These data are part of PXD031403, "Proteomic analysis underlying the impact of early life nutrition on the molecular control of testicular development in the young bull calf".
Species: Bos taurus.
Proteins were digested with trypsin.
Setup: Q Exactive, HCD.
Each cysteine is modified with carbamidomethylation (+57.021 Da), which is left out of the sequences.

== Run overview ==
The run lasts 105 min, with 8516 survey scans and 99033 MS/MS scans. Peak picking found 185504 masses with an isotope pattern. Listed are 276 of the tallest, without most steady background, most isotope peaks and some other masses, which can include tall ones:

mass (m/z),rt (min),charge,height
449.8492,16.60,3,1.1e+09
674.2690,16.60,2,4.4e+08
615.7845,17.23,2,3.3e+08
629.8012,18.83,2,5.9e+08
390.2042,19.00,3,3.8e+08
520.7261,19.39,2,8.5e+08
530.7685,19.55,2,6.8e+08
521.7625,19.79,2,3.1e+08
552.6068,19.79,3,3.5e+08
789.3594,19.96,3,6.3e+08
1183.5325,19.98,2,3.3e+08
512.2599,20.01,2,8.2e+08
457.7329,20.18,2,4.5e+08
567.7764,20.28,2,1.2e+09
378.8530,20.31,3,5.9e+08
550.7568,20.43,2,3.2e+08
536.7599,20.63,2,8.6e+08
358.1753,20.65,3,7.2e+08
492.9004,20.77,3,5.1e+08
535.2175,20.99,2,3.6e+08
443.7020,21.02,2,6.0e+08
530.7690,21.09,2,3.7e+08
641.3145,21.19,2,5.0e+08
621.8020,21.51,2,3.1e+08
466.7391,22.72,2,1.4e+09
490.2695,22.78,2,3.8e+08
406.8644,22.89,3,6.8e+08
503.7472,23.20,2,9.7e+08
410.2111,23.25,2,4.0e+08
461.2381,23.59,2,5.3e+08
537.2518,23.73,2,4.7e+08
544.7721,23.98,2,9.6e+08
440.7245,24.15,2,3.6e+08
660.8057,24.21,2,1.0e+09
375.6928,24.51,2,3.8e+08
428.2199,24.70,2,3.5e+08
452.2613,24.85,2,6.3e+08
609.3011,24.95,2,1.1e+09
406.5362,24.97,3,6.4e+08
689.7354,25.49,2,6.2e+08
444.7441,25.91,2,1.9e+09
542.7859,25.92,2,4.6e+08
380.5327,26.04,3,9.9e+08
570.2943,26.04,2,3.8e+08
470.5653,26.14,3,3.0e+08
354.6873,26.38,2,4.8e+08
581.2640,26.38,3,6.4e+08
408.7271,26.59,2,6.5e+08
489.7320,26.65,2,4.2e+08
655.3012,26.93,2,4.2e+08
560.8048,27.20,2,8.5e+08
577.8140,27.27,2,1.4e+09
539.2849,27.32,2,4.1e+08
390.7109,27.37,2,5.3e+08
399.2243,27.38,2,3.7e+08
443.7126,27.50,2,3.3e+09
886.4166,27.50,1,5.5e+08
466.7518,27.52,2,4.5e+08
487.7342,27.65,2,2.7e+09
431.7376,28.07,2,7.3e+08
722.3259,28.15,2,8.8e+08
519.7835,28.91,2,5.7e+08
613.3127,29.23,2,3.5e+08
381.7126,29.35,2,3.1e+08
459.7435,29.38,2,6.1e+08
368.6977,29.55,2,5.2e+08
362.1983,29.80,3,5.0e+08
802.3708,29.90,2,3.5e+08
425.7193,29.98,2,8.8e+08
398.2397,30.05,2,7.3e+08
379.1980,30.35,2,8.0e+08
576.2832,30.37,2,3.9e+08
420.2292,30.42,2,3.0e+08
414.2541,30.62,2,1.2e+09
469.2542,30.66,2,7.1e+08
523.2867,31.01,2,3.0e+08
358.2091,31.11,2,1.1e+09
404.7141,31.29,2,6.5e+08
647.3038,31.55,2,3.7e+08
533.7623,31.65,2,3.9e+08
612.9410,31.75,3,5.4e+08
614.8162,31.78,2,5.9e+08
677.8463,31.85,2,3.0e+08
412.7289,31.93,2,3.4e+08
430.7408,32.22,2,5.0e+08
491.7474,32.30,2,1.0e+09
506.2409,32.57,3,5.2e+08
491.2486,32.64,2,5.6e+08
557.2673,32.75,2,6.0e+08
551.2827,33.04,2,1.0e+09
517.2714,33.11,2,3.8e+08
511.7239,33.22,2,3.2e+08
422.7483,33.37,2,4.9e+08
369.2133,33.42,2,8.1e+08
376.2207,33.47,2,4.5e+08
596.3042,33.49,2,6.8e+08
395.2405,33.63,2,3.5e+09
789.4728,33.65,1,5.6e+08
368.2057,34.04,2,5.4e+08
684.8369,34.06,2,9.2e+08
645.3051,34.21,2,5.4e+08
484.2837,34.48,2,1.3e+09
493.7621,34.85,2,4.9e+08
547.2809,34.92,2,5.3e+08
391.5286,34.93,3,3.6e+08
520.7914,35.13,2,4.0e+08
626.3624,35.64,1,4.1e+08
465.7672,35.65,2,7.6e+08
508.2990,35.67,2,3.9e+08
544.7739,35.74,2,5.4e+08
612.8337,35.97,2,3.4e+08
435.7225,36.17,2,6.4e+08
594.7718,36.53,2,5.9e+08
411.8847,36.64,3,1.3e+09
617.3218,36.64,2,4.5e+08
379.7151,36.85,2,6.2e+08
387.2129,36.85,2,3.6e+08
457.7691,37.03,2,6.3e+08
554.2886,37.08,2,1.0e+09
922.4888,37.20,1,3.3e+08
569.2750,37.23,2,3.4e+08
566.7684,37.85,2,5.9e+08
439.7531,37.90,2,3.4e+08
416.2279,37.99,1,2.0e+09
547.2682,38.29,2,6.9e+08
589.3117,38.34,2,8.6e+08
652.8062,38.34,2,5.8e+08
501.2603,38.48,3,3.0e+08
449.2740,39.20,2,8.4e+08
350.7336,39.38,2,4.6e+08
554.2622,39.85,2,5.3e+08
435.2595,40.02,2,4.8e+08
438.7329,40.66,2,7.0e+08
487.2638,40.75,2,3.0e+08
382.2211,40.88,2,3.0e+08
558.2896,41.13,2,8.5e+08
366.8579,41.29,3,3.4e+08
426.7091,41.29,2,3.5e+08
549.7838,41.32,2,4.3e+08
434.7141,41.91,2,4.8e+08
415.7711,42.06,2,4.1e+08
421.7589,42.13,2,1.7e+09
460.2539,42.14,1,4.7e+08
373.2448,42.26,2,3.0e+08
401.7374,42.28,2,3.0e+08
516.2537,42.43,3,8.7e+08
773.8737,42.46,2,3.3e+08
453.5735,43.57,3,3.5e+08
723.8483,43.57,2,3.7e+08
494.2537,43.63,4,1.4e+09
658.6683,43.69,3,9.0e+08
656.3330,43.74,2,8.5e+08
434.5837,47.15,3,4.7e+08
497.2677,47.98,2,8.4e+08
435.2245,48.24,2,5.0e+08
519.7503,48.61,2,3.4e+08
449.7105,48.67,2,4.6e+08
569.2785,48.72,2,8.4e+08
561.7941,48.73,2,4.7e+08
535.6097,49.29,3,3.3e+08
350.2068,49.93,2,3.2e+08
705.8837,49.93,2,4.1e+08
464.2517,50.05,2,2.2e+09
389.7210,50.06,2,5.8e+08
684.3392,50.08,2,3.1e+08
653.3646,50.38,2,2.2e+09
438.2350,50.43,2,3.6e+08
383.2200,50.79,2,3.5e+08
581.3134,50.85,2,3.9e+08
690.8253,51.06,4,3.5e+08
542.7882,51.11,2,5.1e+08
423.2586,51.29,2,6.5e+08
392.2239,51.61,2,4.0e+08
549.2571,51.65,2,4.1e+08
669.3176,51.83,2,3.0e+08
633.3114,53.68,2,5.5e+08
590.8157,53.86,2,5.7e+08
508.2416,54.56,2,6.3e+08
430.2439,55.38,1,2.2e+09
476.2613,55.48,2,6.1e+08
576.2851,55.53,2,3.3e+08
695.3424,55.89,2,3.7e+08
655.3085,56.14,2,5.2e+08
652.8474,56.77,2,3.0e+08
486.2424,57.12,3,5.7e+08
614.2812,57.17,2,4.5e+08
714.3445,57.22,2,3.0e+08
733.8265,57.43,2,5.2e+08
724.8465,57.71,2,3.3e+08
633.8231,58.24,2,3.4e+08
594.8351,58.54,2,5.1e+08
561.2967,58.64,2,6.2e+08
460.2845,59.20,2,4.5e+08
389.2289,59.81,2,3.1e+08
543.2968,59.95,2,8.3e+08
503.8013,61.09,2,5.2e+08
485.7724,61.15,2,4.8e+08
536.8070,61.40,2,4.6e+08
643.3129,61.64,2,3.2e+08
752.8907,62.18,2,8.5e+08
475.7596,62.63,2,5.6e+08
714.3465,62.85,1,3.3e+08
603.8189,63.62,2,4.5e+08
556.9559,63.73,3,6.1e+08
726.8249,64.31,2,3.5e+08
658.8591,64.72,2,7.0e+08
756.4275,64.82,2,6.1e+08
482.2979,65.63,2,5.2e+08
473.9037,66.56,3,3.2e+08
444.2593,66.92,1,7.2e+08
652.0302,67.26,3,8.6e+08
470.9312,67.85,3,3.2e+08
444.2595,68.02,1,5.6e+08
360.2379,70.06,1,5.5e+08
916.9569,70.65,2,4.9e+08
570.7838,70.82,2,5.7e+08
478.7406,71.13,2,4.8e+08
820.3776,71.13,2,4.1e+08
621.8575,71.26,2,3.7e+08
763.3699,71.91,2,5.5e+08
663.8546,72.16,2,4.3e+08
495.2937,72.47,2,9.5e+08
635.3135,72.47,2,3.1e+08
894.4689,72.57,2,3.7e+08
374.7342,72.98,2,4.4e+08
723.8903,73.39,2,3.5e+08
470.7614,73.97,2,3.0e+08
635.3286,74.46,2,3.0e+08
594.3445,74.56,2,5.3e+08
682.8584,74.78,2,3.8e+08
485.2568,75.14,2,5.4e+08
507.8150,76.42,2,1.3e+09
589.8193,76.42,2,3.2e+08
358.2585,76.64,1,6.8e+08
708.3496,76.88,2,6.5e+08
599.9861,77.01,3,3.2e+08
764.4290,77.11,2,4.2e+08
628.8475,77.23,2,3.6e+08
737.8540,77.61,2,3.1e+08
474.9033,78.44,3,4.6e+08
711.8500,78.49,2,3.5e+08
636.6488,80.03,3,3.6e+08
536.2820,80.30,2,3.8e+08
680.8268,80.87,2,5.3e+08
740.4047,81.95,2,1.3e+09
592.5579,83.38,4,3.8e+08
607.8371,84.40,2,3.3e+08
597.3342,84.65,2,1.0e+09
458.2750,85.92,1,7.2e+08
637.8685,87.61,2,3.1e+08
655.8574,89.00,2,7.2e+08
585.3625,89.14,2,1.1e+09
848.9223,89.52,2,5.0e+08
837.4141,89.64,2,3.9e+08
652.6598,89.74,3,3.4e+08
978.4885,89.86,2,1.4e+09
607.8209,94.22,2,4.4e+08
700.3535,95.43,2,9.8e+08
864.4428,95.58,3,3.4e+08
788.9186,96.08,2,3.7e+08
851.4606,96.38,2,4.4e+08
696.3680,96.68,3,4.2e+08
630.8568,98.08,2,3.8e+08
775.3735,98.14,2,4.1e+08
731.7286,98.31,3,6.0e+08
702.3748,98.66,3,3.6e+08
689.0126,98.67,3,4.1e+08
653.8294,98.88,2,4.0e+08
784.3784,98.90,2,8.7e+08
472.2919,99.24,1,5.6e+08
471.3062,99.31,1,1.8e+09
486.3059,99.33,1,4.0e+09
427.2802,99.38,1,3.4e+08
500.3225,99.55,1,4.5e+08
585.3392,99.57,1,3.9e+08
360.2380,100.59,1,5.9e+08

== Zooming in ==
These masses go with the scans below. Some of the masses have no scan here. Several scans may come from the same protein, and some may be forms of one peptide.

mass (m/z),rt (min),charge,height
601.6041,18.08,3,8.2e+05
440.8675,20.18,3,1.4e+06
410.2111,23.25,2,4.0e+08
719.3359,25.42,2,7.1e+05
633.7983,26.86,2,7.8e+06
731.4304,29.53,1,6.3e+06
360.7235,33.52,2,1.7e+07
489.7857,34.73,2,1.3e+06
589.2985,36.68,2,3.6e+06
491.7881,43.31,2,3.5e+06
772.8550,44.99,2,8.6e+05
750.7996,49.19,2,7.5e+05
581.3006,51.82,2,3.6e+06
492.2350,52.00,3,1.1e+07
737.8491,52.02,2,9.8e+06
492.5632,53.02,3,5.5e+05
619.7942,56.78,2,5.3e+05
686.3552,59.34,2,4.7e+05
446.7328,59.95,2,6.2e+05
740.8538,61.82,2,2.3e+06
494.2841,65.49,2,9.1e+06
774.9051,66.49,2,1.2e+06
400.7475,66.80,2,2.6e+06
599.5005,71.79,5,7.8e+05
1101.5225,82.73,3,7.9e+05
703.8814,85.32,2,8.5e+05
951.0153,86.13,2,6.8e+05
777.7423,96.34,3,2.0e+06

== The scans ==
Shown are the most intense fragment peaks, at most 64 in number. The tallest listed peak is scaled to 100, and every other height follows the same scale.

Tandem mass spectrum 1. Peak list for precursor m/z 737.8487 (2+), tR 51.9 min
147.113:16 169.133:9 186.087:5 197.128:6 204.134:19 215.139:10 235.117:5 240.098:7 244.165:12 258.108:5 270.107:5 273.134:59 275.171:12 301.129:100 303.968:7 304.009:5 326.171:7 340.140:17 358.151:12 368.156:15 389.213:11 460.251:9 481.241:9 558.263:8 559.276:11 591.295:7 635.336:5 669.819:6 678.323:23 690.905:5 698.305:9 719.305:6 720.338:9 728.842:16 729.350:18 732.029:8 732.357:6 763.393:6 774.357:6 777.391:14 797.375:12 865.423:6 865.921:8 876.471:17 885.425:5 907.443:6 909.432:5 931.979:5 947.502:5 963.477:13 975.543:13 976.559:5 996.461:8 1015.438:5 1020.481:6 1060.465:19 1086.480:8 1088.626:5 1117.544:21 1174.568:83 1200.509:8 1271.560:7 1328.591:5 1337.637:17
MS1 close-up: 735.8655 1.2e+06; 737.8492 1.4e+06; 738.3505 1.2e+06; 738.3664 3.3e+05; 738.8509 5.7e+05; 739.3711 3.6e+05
Assigned peaks: 147.113: y1, 186.087: internal AN, 204.134: y2, 273.134: a2, 275.171: y3, 301.129: b2, 340.140: b3-H2O, 358.151: b3, 389.213: y4, 460.251: y5, 559.276: y11²⁺, 591.295: y6, 678.323: y7, 698.305: b6, 728.842: precursor-H2O²⁺, 729.350: precursor-H2O²⁺ M+1, 777.391: y8, 797.375: b7, 963.477: y9, 1015.438: b9, 1020.481: y10, 1086.480: b10, 1117.544: y11, 1174.568: y12, 1271.560: b12, 1328.591: b13, 1337.637: y13
Suggested sequence: HYGPGWVSMANAGK (very high, 99%)

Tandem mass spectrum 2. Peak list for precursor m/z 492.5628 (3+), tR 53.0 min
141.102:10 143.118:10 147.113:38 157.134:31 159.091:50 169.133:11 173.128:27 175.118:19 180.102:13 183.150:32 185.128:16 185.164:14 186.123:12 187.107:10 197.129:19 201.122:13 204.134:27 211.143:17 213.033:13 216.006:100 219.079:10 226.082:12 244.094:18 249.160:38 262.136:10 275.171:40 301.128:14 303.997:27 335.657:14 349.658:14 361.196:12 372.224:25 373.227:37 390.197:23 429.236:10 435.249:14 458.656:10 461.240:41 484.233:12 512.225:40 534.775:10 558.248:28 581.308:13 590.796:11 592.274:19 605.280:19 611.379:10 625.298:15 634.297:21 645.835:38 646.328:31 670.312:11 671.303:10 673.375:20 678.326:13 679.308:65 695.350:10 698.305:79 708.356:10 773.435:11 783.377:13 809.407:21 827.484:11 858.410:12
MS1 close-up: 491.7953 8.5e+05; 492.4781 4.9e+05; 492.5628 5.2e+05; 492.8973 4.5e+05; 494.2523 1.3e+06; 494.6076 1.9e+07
Against scan 1, the neutral mass is about 0.98 Da heavier. Recurring here: scan 1's b2, b6, y1, y2 and y3. Moved by the same mass: that scan's y4 to 390.197, y5 to 461.240, y6 to 592.274, y7 to 679.308.
Assigned peaks: 147.113: y1, 159.091: imm. W, 186.123: y2-H2O, 187.107: y2-NH3, 204.134: y2, 244.094: internal N(+0.98)AG, 275.171: y3, 301.128: b2, 349.658: b6²⁺, 390.197: y4, 461.240: y5, 484.233: a5, 512.225: b5, 592.274: y6, 670.312: a6, 679.308: y7, 698.305: b6
Suggested sequence: HYGPGWVSMAN(+0.98)AGK (very high, 99%)

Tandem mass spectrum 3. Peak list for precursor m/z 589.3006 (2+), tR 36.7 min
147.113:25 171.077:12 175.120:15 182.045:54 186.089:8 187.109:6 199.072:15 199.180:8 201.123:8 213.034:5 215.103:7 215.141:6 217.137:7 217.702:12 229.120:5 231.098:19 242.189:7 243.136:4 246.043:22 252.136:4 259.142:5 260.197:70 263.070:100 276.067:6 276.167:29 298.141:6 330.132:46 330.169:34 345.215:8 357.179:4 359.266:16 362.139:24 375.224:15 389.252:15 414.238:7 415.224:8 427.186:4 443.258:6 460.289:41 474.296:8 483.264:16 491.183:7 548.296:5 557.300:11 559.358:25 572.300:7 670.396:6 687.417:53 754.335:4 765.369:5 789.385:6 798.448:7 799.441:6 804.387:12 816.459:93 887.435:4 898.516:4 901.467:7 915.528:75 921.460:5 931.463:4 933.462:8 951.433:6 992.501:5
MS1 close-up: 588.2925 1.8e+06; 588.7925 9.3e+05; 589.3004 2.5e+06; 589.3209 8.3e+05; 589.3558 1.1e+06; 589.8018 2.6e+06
Assigned peaks: 175.120: y1, 199.072: b2-CH4SO, 201.123: internal VE-CO, 215.141: internal IT, 229.120: internal VE, 259.142: y2-NH3, 263.070: b2, 276.167: y2, 298.141: b3-CH4SO, 357.179: internal VEQ, 362.139: b3, 389.252: y3, 427.186: b4-CH4SO, 443.258: y4-NH3, 460.289: y4, 491.183: b4, 557.300: precursor-CH4SO²⁺, 559.358: y5, 670.396: y6-NH3, 687.417: y6, 798.448: y7-H2O, 799.441: y7-NH3, 816.459: y7, 915.528: y8
Suggested sequence: DM(+15.99)VEQVAITR (very high, 99%)

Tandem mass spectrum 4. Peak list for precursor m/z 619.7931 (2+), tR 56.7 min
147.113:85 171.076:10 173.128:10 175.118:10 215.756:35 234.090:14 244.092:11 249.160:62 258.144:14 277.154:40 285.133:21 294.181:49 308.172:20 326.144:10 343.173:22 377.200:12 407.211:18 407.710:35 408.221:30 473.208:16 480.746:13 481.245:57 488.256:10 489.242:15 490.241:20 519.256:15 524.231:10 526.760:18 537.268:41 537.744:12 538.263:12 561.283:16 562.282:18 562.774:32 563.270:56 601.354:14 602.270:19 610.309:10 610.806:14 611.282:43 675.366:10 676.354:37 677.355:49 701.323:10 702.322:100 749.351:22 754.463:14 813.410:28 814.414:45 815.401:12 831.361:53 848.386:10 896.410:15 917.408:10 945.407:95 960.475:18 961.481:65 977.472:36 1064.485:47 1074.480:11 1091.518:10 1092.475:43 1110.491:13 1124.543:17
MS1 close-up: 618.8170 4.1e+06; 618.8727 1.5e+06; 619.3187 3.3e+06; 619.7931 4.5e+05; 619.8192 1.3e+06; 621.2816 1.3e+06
Assigned peaks: 147.113: y1, 244.092: internal EN, 277.154: y2-NH3, 294.181: y2, 326.144: b3-NH3, 343.173: b3, 408.221: y3, 473.208: b8²⁺, 490.241: b4, 519.256: y4-H2O, 526.760: y8²⁺, 537.268: y4, 611.282: precursor-NH3²⁺, 702.322: b6, 749.351: y6, 831.361: b7, 896.410: y7, 917.408: a8, 945.407: b8, 1064.485: a9, 1092.475: b9
Suggested sequence: GERFPDENFK (very high, 99%)

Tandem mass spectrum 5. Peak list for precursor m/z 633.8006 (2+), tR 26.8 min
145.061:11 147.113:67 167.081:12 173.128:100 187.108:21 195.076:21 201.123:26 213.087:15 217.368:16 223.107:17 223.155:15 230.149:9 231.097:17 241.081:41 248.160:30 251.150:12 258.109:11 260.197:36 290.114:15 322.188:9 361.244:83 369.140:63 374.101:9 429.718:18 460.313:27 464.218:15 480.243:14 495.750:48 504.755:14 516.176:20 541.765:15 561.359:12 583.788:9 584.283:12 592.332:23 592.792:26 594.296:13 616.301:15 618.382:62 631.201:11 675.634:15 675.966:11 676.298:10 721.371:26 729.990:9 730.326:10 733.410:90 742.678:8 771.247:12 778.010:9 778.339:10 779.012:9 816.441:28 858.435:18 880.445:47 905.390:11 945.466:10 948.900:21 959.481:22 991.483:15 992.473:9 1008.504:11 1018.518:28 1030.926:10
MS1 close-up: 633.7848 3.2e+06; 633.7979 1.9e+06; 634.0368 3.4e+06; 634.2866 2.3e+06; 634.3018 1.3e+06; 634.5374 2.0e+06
Assigned peaks: 147.113: y1, 173.128: internal TV-CO, 201.123: internal TV, 231.097: a2, 241.081: b2-H2O, 258.109: internal EQ, 260.197: y2, 361.244: y3, 369.140: b3-H2O, 460.313: y4, 495.750: y9-H2O²⁺, 504.755: y9²⁺, 516.176: b4-H2O, 561.359: y5, 618.382: y6, 631.201: b5-H2O, 733.410: y7, 816.441: y8-CH4SO, 880.445: y8, 991.483: y9-NH3, 1008.504: y9
Suggested sequence: EEQM(+15.99)DGTVTLK (very high, 99%)

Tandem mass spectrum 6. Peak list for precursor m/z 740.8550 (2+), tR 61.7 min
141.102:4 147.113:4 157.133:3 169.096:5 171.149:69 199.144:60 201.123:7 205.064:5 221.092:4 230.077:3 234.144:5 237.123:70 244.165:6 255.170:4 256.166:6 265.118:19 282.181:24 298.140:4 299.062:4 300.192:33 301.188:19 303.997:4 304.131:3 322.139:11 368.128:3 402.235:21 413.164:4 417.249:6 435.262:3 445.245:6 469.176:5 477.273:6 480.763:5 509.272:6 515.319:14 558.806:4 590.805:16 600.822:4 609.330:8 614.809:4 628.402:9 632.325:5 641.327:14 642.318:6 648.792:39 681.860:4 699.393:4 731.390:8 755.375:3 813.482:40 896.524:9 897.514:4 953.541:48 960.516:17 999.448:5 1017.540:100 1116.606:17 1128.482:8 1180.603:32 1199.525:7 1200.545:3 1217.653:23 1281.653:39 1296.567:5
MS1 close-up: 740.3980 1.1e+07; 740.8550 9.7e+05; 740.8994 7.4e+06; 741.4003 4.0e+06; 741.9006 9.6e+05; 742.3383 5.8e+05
Assigned peaks: 147.113: y1, 157.133: a2, 234.144: y2, 282.181: b3, 648.792: y11²⁺, 755.375: y6, 999.448: y8, 1128.482: y9, 1199.525: y10, 1296.567: y11
Suggested sequence: LAPAEDELTCFSK (high, 90%)
Probably mixed in: VVTYGM(+15.99)ANLLTGPK, charge 2, m/z 740.40; its peaks: 199.144: b2, 244.165: y2, 300.192: b3, 301.188: y3, 402.235: y4, 515.319: y5, 628.402: y6, 813.482: y8, 960.516: y9, 1017.540: y10, 1180.603: y11, 1281.653: y12

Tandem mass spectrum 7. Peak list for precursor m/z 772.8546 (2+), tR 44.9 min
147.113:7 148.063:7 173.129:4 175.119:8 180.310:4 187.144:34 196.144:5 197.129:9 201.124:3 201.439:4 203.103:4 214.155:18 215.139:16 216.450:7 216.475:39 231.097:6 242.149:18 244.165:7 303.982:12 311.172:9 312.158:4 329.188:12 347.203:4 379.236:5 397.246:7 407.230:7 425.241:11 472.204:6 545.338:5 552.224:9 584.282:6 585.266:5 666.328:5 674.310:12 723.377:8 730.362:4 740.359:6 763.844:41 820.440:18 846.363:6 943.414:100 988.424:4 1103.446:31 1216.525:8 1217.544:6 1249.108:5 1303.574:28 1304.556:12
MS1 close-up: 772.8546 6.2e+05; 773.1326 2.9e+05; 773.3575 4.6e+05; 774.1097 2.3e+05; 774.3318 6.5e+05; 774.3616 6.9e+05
Assigned peaks: 173.129: internal LS-CO, 175.119: y1, 201.124: internal LS, 214.155: a2, 242.149: b2, 311.172: b3-H2O, 312.158: b3-NH3, 329.188: b3, 425.241: b4-NH3, 472.204: y9²⁺, 552.224: y10²⁺, 584.282: b5-H2O, 585.266: b5-NH3, 674.310: y6, 763.844: precursor-H2O²⁺, 846.363: y8, 943.414: y9, 1103.446: y10, 1216.525: b11, 1303.574: y12
Suggested sequence: QLSLCPGDSEEGPR (very high, 99%)

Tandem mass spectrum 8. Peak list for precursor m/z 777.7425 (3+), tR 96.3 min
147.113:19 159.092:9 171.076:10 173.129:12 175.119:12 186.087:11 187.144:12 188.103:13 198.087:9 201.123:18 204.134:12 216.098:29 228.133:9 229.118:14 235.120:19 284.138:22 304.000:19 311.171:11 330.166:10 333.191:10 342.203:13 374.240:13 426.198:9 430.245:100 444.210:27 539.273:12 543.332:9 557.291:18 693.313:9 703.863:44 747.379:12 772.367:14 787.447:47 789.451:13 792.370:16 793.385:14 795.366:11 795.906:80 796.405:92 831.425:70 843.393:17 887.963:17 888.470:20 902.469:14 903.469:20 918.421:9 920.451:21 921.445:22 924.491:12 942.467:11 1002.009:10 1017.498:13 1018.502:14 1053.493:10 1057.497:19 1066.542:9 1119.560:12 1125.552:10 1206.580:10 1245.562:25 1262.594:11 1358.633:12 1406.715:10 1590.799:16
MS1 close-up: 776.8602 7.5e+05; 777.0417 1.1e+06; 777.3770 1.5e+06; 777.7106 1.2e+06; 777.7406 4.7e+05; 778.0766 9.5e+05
Assigned peaks: 147.113: y1, 159.092: imm. W, 188.103: a2, 198.087: b2-H2O, 204.134: y2, 216.098: b2, 228.133: internal GLG, 311.171: b3-H2O, 330.166: internal TLD, 342.203: internal LDL, 374.240: y4, 426.198: b4-H2O, 444.210: b4, 557.291: b5, 703.863: y13²⁺, 747.379: y14²⁺, 787.447: y7, 795.906: y15²⁺, 796.405: y15²⁺ M+1, 831.425: y16²⁺, 887.963: y17²⁺, 888.470: y17²⁺ M+1, 1406.715: y13, 1590.799: y15
Suggested sequence: NTLDLIAPSPADAQHWVQGLGK (very high, 99%)

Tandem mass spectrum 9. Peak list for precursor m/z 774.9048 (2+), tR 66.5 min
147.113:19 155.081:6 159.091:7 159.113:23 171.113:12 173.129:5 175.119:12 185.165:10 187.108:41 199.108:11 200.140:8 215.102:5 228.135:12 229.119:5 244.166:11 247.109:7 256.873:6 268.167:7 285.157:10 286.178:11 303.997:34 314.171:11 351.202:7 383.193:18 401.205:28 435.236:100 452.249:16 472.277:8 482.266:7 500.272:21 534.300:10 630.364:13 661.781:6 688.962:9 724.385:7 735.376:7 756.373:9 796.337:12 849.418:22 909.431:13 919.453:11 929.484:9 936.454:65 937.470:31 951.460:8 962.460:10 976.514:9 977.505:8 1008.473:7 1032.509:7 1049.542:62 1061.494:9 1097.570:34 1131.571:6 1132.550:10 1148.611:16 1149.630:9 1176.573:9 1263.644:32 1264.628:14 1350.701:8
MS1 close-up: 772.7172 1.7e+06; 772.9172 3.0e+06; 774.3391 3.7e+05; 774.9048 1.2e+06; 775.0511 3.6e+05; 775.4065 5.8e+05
Assigned peaks: 159.113: a2, 175.119: y1, 187.108: b2, 215.102: internal VD, 268.167: b3-H2O, 286.178: b3, 314.171: internal VVD, 383.193: b4-H2O, 401.205: b4, 435.236: y3, 472.277: a5, 482.266: b5-H2O, 500.272: b5, 534.300: y4, 735.376: y6, 849.418: y7, 936.454: y8, 1032.509: y9-NH3, 1049.542: y9, 1131.571: y10-NH3, 1148.611: y10, 1263.644: y11
Suggested sequence: SVVDVISNNSVPYR (very high, 99%)

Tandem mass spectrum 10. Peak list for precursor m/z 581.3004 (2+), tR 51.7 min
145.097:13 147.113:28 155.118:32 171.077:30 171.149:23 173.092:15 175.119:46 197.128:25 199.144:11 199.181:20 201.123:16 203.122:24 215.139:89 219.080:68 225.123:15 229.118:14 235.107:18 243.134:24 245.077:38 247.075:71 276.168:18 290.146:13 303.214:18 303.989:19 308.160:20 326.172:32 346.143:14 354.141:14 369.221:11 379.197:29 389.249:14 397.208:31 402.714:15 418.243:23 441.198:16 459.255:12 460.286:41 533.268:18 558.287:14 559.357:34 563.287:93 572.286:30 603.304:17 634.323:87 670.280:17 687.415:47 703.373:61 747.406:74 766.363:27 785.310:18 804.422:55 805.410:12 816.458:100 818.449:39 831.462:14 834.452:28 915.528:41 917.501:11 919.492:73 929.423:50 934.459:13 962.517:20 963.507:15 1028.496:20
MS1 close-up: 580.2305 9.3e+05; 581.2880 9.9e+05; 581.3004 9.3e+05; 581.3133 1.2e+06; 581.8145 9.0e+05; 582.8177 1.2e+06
Against scan 3, this peptide measures about 16.00 Da lighter. Shared peaks include scan 3's y1, y2, y3, y4, y5, y6, y7 and y8. Shifted by that mass: scan 3's b2 to 247.075, b3 to 346.143.
Assigned peaks: 175.119: y1, 219.080: a2, 247.075: b2, 276.168: y2, 346.143: b3, 389.249: y3, 460.286: y4, 559.357: y5, 687.415: y6, 816.458: y7, 915.528: y8
Suggested sequence: DMVEQVAITR (very high, 99%)
Probably mixed in: EITALAPSTMK, charge 2, m/z 581.31; its peaks: 147.113: y1, 243.134: b2, 563.287: y5, 634.323: y6, 747.406: y7, 818.449: y8, 919.492: y9

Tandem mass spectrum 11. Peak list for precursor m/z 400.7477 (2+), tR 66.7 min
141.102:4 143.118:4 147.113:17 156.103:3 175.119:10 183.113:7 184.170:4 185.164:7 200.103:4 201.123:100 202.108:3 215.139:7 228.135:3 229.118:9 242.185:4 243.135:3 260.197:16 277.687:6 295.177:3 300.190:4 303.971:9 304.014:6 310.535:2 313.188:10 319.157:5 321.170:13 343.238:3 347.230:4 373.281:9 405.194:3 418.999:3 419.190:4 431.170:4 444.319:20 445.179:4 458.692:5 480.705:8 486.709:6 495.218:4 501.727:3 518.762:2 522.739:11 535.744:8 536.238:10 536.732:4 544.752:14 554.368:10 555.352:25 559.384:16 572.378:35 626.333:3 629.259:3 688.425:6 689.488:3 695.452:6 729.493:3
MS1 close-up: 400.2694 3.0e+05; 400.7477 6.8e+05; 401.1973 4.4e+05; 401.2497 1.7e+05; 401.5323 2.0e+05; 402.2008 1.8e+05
Assigned peaks: 147.113: y1, 200.103: internal QA, 201.123: a2, 229.118: b2, 242.185: y2-H2O, 260.197: y2, 313.188: internal LQA, 343.238: y6²⁺, 373.281: y3, 444.319: y4, 555.352: y5-NH3, 572.378: y5
Suggested sequence: DLQALLK (very high, 99%)

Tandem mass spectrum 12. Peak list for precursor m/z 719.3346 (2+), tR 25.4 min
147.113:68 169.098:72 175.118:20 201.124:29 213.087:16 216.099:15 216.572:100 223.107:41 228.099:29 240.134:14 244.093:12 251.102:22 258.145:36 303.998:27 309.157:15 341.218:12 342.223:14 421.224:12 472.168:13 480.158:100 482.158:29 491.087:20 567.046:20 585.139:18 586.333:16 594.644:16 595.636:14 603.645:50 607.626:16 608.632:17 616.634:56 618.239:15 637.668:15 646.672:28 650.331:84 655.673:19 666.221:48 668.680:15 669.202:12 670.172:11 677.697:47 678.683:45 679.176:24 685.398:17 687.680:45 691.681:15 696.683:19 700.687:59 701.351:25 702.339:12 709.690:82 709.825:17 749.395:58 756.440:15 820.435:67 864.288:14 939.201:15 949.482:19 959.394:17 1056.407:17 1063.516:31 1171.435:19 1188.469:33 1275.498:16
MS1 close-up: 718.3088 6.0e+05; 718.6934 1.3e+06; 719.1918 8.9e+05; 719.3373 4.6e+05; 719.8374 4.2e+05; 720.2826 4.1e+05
Assigned peaks: 175.118: y1, 228.099: b3-H2O, 421.224: y3, 472.168: b5-NH3, 586.333: y5-CH4SO, 618.239: b6, 650.331: y5, 685.398: y6-CH4SO, 749.395: y6, 756.440: y7-CH4SO, 820.435: y7, 949.482: y8, 1063.516: y9
Suggested sequence: SSAENEAVTQM(+15.99)VR (very high, 99%)

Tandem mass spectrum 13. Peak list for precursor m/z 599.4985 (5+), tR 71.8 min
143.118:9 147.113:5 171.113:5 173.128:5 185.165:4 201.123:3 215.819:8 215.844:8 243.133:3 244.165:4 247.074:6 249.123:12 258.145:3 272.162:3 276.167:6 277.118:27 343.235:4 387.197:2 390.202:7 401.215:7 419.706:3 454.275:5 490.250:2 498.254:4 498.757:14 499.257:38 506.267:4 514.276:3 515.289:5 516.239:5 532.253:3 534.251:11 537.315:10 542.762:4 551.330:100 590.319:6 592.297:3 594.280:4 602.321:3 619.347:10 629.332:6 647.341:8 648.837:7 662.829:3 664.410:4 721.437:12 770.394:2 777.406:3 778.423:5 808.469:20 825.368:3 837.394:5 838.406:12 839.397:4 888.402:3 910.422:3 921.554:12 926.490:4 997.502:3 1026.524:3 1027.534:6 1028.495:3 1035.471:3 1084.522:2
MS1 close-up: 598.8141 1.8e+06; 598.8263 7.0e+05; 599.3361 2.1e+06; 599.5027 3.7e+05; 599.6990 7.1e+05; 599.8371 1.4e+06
Assigned peaks: 147.113: y1, 419.706: b8-H2O²⁺, 534.251: y9-NH3²⁺, 542.762: y9²⁺, 592.297: y10²⁺, 648.837: y11²⁺, 838.406: b8-H2O, 910.422: b9-NH3, 997.502: b19-NH3²⁺, 1026.524: b10, 1084.522: y9
Suggested sequence: QFAGPHFAAVNSNNEIIVTDFHNHSVK (low, 60%)

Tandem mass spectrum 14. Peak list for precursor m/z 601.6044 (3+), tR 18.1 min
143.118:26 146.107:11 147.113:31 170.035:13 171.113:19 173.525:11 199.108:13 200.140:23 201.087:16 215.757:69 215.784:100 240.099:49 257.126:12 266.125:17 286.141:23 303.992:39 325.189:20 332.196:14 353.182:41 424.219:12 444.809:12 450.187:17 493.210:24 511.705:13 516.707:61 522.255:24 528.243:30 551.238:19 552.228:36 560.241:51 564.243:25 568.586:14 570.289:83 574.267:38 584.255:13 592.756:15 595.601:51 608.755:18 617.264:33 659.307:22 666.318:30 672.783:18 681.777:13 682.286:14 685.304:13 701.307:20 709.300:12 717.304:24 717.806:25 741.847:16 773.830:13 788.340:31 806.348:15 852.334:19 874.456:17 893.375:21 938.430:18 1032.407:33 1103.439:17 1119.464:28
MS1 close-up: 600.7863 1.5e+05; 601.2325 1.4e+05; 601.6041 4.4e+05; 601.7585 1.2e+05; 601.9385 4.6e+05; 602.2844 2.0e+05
Assigned peaks: 147.113: y1, 201.087: internal AE, 240.099: b2-NH3, 257.126: b2, 353.182: b3-NH3, 424.219: b4-NH3, 511.705: y9²⁺, 522.255: y5, 528.243: y10-CH4SO²⁺, 551.238: y10-H2O²⁺, 560.241: y10²⁺, 570.289: b5, 595.601: precursor-H2O³⁺, 608.755: y11-NH3²⁺, 617.264: y11²⁺, 659.307: y6, 666.318: b6-H2O, 672.783: y12-H2O²⁺, 681.777: y12²⁺, 685.304: y13-CH4SO²⁺, 717.304: y13²⁺, 717.806: y13²⁺ M+1, 741.847: y14-CH4SO²⁺, 773.830: y14²⁺, 788.340: y7-H2O, 806.348: y7, 893.375: y8, 1119.464: y10
Suggested sequence: QQIAENPESM(+15.99)HSSSNK (very high, 99%)

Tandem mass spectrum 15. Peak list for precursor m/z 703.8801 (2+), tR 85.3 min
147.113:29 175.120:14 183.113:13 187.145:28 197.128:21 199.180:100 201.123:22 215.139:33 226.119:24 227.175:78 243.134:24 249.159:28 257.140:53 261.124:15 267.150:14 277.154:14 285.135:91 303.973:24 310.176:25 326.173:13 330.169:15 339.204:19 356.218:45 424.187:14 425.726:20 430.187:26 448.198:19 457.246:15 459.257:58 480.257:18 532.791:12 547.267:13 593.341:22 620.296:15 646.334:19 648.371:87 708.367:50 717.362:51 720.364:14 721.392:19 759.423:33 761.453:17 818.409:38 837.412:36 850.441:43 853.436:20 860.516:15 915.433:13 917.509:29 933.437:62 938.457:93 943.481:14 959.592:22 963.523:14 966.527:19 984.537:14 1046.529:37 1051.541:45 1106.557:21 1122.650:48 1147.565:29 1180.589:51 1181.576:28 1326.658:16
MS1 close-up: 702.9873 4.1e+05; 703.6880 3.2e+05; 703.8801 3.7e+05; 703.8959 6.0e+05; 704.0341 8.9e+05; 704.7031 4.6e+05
Assigned peaks: 175.120: y1, 199.180: a2, 227.175: b2, 356.218: b3, 708.367: y6, 837.412: y7, 938.457: y8, 1051.541: y9, 1180.589: y10
Suggested sequence: LLEITEGSEFLR (very high, 99%)
Probably mixed in: HFYVVIPQIYK, charge 2, m/z 703.90; its peaks: 147.113: y1, 285.135: b2, 310.176: y2, 448.198: b3, 547.267: b4, 646.334: b5, 648.371: y5, 759.423: b6, 761.453: y6, 959.592: y8, 1122.650: y9

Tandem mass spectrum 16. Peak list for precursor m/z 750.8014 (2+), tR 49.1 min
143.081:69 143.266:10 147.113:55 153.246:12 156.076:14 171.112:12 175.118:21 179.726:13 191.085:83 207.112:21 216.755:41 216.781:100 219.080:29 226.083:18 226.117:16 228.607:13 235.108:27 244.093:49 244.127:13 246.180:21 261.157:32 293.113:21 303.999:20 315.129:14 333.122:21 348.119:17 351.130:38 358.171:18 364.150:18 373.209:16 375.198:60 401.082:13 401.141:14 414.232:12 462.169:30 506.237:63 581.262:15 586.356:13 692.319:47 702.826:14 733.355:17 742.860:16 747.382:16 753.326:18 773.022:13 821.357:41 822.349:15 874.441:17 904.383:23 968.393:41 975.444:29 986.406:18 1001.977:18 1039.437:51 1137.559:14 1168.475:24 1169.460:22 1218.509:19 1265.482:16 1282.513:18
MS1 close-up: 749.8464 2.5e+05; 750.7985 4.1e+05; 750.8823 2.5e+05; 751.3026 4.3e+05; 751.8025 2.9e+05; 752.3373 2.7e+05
Assigned peaks: 147.113: y1, 191.085: a2, 219.080: b2, 226.083: internal NE-H2O, 244.093: internal NE, 244.127: y2-NH3, 261.157: y2, 315.129: internal NEA, 333.122: b3, 358.171: y3-NH3, 375.198: y3, 462.169: b4, 506.237: y4, 692.319: y5, 821.357: y6, 968.393: y7, 1039.437: y8, 1168.475: y9, 1265.482: y10-NH3, 1282.513: y10
Suggested sequence: SMNEAM(+15.99)EWMNNK (very high, 99%)

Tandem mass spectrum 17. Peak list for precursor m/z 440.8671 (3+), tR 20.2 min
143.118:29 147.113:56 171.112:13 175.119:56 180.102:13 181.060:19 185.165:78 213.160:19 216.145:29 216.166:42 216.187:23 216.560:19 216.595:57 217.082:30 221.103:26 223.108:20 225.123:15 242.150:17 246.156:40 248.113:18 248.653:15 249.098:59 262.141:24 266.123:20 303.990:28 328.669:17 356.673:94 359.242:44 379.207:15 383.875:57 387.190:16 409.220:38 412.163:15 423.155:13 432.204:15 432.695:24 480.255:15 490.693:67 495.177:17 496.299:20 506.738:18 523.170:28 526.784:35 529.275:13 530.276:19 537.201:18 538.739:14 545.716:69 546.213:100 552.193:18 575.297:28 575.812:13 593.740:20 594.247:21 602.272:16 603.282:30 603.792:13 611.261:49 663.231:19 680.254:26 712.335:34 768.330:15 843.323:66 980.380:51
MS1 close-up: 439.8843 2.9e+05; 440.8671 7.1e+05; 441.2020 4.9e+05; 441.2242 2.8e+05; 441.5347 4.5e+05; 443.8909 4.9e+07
Assigned peaks: -
Suggested sequence: no reliable match

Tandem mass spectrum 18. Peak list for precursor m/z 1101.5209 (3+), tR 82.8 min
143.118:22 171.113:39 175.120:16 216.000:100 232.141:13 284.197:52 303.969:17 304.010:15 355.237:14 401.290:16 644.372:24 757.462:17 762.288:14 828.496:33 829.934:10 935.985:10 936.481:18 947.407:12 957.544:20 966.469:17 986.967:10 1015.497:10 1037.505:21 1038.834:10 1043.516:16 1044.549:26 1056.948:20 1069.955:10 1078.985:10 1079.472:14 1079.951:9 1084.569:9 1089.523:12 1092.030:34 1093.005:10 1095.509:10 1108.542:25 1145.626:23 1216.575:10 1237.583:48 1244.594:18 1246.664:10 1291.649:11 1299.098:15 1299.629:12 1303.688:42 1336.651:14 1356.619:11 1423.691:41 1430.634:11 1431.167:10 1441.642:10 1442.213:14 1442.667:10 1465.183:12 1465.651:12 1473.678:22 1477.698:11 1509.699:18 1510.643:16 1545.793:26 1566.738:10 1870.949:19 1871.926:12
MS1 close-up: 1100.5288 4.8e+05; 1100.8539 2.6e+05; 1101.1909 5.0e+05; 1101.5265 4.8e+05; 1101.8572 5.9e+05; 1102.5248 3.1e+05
Assigned peaks: -
Suggested sequence: none found
Some peaks fit a peptide that may have been co-isolated: EMEENFSVEAANYQDTIGR, charge 2, m/z 1101.98; its peaks: 175.120: y1, 232.141: y2, 966.469: y8, 1037.505: y9, 1108.542: y10, 1237.583: y11, 1336.651: y12, 1423.691: y13

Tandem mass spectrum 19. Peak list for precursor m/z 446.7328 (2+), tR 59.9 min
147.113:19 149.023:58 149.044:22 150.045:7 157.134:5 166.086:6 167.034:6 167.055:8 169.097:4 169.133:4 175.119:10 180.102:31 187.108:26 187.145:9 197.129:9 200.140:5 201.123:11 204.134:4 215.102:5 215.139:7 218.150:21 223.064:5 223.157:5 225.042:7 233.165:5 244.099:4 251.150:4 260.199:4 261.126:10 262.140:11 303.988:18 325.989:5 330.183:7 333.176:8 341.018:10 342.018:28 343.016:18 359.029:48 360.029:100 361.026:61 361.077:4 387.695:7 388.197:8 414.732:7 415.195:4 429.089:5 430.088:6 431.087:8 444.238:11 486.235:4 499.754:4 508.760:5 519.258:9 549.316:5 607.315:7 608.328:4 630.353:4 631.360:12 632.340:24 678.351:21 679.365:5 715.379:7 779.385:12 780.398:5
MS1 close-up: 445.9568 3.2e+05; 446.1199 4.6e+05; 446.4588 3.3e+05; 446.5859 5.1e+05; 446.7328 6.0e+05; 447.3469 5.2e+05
Assigned peaks: 147.113: y1, 197.129: b2-CH4SO, 200.140: y2-H2O, 201.123: y2-NH3, 218.150: y2, 261.126: b2, 333.176: y3, 414.732: precursor-CH4SO²⁺, 519.258: y4, 632.340: y5, 715.379: y6-CH4SO
Suggested sequence: LM(+15.99)LWDAK (high, 90%)

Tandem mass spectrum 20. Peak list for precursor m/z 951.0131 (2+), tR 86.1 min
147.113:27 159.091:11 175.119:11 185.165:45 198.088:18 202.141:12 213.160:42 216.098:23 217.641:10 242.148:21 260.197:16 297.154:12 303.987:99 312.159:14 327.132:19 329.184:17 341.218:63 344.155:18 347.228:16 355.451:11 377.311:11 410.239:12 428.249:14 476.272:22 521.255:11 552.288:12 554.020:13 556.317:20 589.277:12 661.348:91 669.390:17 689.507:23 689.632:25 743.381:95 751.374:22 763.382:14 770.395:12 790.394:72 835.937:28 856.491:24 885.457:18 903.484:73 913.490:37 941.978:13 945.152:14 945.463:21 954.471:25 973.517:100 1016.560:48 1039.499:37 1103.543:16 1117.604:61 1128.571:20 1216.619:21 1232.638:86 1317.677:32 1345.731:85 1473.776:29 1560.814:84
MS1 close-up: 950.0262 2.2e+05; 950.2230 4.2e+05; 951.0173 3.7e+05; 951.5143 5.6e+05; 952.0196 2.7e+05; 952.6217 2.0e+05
Assigned peaks: 147.113: y1, 185.165: a2, 198.088: internal QS-H2O, 213.160: b2, 216.098: internal QS, 242.148: internal LQ, 260.197: y2, 329.184: internal LQS, 341.218: b3, 344.155: internal QSQ, 347.228: y3, 410.239: b4-H2O, 428.249: b4, 476.272: y4, 556.317: b5, 661.348: y6, 669.390: b6, 790.394: y7, 835.937: y15-H2O²⁺, 885.457: b8, 903.484: y8, 1016.560: y9, 1117.604: y10, 1232.638: y11, 1345.731: y12, 1473.776: y13, 1560.814: y14
Suggested sequence: VLQSQLDTLLEGQESIK (very high, 99%)

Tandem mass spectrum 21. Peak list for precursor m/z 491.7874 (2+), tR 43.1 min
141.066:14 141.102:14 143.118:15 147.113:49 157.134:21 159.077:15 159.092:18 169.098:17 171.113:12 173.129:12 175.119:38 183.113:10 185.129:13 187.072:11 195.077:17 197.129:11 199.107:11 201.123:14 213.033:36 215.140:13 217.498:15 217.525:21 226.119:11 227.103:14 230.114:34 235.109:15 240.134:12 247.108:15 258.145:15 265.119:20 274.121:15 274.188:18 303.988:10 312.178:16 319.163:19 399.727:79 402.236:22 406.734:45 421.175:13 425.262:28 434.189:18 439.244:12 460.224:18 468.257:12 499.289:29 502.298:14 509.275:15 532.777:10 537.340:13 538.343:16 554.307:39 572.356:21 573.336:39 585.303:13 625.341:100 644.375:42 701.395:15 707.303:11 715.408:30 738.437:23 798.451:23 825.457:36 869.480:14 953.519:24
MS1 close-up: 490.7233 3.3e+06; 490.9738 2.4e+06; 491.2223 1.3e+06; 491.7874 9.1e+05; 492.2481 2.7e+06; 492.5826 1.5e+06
Assigned peaks: 157.134: a2, 175.119: y1, 185.129: b2, 274.188: y2, 399.727: y7²⁺, 572.356: y5, 701.395: y6, 798.451: y7, 869.480: y8
Suggested sequence: LAPELQGVR (very high, 99%)
Probably mixed in: TQYEQSLAELHR, charge 3, m/z 492.25; its peaks: 230.114: b2, 312.178: y2, 425.262: y3, 554.307: y4, 625.341: y5, 825.457: y7, 953.519: y8

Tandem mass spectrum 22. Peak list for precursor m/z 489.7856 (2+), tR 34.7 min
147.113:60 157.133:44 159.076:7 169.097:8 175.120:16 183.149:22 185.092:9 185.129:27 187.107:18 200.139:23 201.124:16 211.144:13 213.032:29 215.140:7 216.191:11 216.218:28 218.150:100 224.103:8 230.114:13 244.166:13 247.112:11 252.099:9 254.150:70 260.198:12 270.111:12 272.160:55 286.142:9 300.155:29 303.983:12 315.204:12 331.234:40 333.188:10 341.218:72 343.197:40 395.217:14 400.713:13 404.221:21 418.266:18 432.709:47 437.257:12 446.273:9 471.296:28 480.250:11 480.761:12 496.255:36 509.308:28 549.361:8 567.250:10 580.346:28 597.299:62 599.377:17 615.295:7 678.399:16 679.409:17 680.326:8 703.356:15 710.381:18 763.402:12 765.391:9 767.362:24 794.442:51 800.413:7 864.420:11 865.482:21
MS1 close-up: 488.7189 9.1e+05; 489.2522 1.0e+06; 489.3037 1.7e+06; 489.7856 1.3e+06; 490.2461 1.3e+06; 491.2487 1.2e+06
Assigned peaks: 147.113: y1, 157.133: a2, 185.129: b2, 244.166: y2, 272.160: a3, 286.142: internal ADV, 300.155: b3, 341.218: y3, 509.308: y5, 580.346: y6, 679.409: y7, 794.442: y8, 865.482: y9
Suggested sequence: LADVAPAPPK (very high, 99%)
Probably mixed in: DGPLTGTYR, charge 2, m/z 490.25; its peaks: 175.120: y1, 270.111: b3, 496.255: y4, 597.299: y5, 710.381: y6

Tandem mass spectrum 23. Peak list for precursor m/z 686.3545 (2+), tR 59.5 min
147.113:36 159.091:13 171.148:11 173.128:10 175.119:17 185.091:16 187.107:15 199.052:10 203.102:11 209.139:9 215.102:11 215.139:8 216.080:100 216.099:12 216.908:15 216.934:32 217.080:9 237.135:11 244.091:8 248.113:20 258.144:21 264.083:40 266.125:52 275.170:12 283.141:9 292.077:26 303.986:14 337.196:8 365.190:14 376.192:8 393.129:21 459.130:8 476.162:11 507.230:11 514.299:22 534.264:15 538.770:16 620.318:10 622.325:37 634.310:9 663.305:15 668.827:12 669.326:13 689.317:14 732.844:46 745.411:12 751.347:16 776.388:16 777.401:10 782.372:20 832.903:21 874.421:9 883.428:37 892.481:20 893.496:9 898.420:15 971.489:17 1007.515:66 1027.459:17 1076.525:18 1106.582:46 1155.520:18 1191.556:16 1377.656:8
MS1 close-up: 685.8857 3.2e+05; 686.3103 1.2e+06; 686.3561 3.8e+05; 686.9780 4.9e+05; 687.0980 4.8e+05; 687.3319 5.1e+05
Assigned peaks: 175.119: y1, 248.113: b3-H2O, 266.125: b3, 337.196: a4, 365.190: b4, 622.325: y10²⁺, 745.411: y6, 892.481: y7, 1007.515: y8, 1106.582: y9
Suggested sequence: GAHVDFSQELIR (very high, 99%)

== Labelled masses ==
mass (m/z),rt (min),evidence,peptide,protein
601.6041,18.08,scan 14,QQIAENPESM(+15.99)HSSSNK,RAB23
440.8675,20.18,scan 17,unknown,-
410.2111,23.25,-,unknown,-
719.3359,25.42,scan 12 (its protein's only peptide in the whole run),SSAENEAVTQM(+15.99)VR,CGN1 (rests on one peptide)
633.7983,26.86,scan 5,EEQM(+15.99)DGTVTLK,DDB1
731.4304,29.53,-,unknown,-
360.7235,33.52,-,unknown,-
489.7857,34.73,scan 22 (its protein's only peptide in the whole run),LADVAPAPPK,KMT2B (rests on one peptide)
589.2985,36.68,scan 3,DM(+15.99)VEQVAITR,OGDH
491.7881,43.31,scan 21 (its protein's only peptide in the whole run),LAPELQGVR,Tumor necrosis factor alpha-induced protein 2 (A0A3Q1M7I6) (rests on one peptide)
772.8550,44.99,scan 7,QLSLCPGDSEEGPR,Solute carrier family 23 member 2 (E1BIE9)
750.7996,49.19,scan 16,SMNEAM(+15.99)EWMNNK,HSPA4
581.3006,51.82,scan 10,DMVEQVAITR,OGDH
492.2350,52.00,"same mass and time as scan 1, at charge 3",HYGPGWVSMANAGK,PPIB
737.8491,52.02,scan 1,HYGPGWVSMANAGK,PPIB
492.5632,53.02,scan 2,HYGPGWVSMAN(+0.98)AGK,PPIB
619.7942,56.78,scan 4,GERFPDENFK,PPIB
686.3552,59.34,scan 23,GAHVDFSQELIR,ISCA2
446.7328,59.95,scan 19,LM(+15.99)LWDAK,UBR1
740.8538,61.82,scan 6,LAPAEDELTCFSK,ATF7IP
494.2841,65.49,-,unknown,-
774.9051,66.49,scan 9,SVVDVISNNSVPYR,ATF7IP
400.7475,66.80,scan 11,DLQALLK,PLCD1
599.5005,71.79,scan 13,QFAGPHFAAVNSNNEIIVTDFHNHSVK (uncertain),"TRIM2, if the peptide is right"
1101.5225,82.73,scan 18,unknown,-
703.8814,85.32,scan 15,LLEITEGSEFLR,ISCA2
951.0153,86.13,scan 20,VLQSQLDTLLEGQESIK,TRIM2
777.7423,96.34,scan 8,NTLDLIAPSPADAQHWVQGLGK,PLCD1

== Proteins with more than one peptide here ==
- Scans 1, 2 and 4: 2 peptides of Peptidyl-prolyl cis-trans isomerase B (PPIB, P80311). These scans cover residues 120-129 and 132-145 of its 216 residues.
- Scans 6 and 9: 2 peptides of Activating transcription factor 7 interacting protein (ATF7IP, A0A3Q1M7L9). These scans cover residues 416-428 and 650-663 of its 1252 residues.
- Scans 8 and 11: 2 peptides of 1-phosphatidylinositol 4,5-bisphosphate phosphodiesterase delta-1 (PLCD1, P10895). These scans cover residues 18-24 and 106-127 of its 756 residues.
- Scans 15 and 23: 2 peptides of Iron-sulfur cluster assembly 2 homolog, mitochondrial (ISCA2, Q2TBG7). These scans cover residues 58-69 and 116-127 of its 152 residues.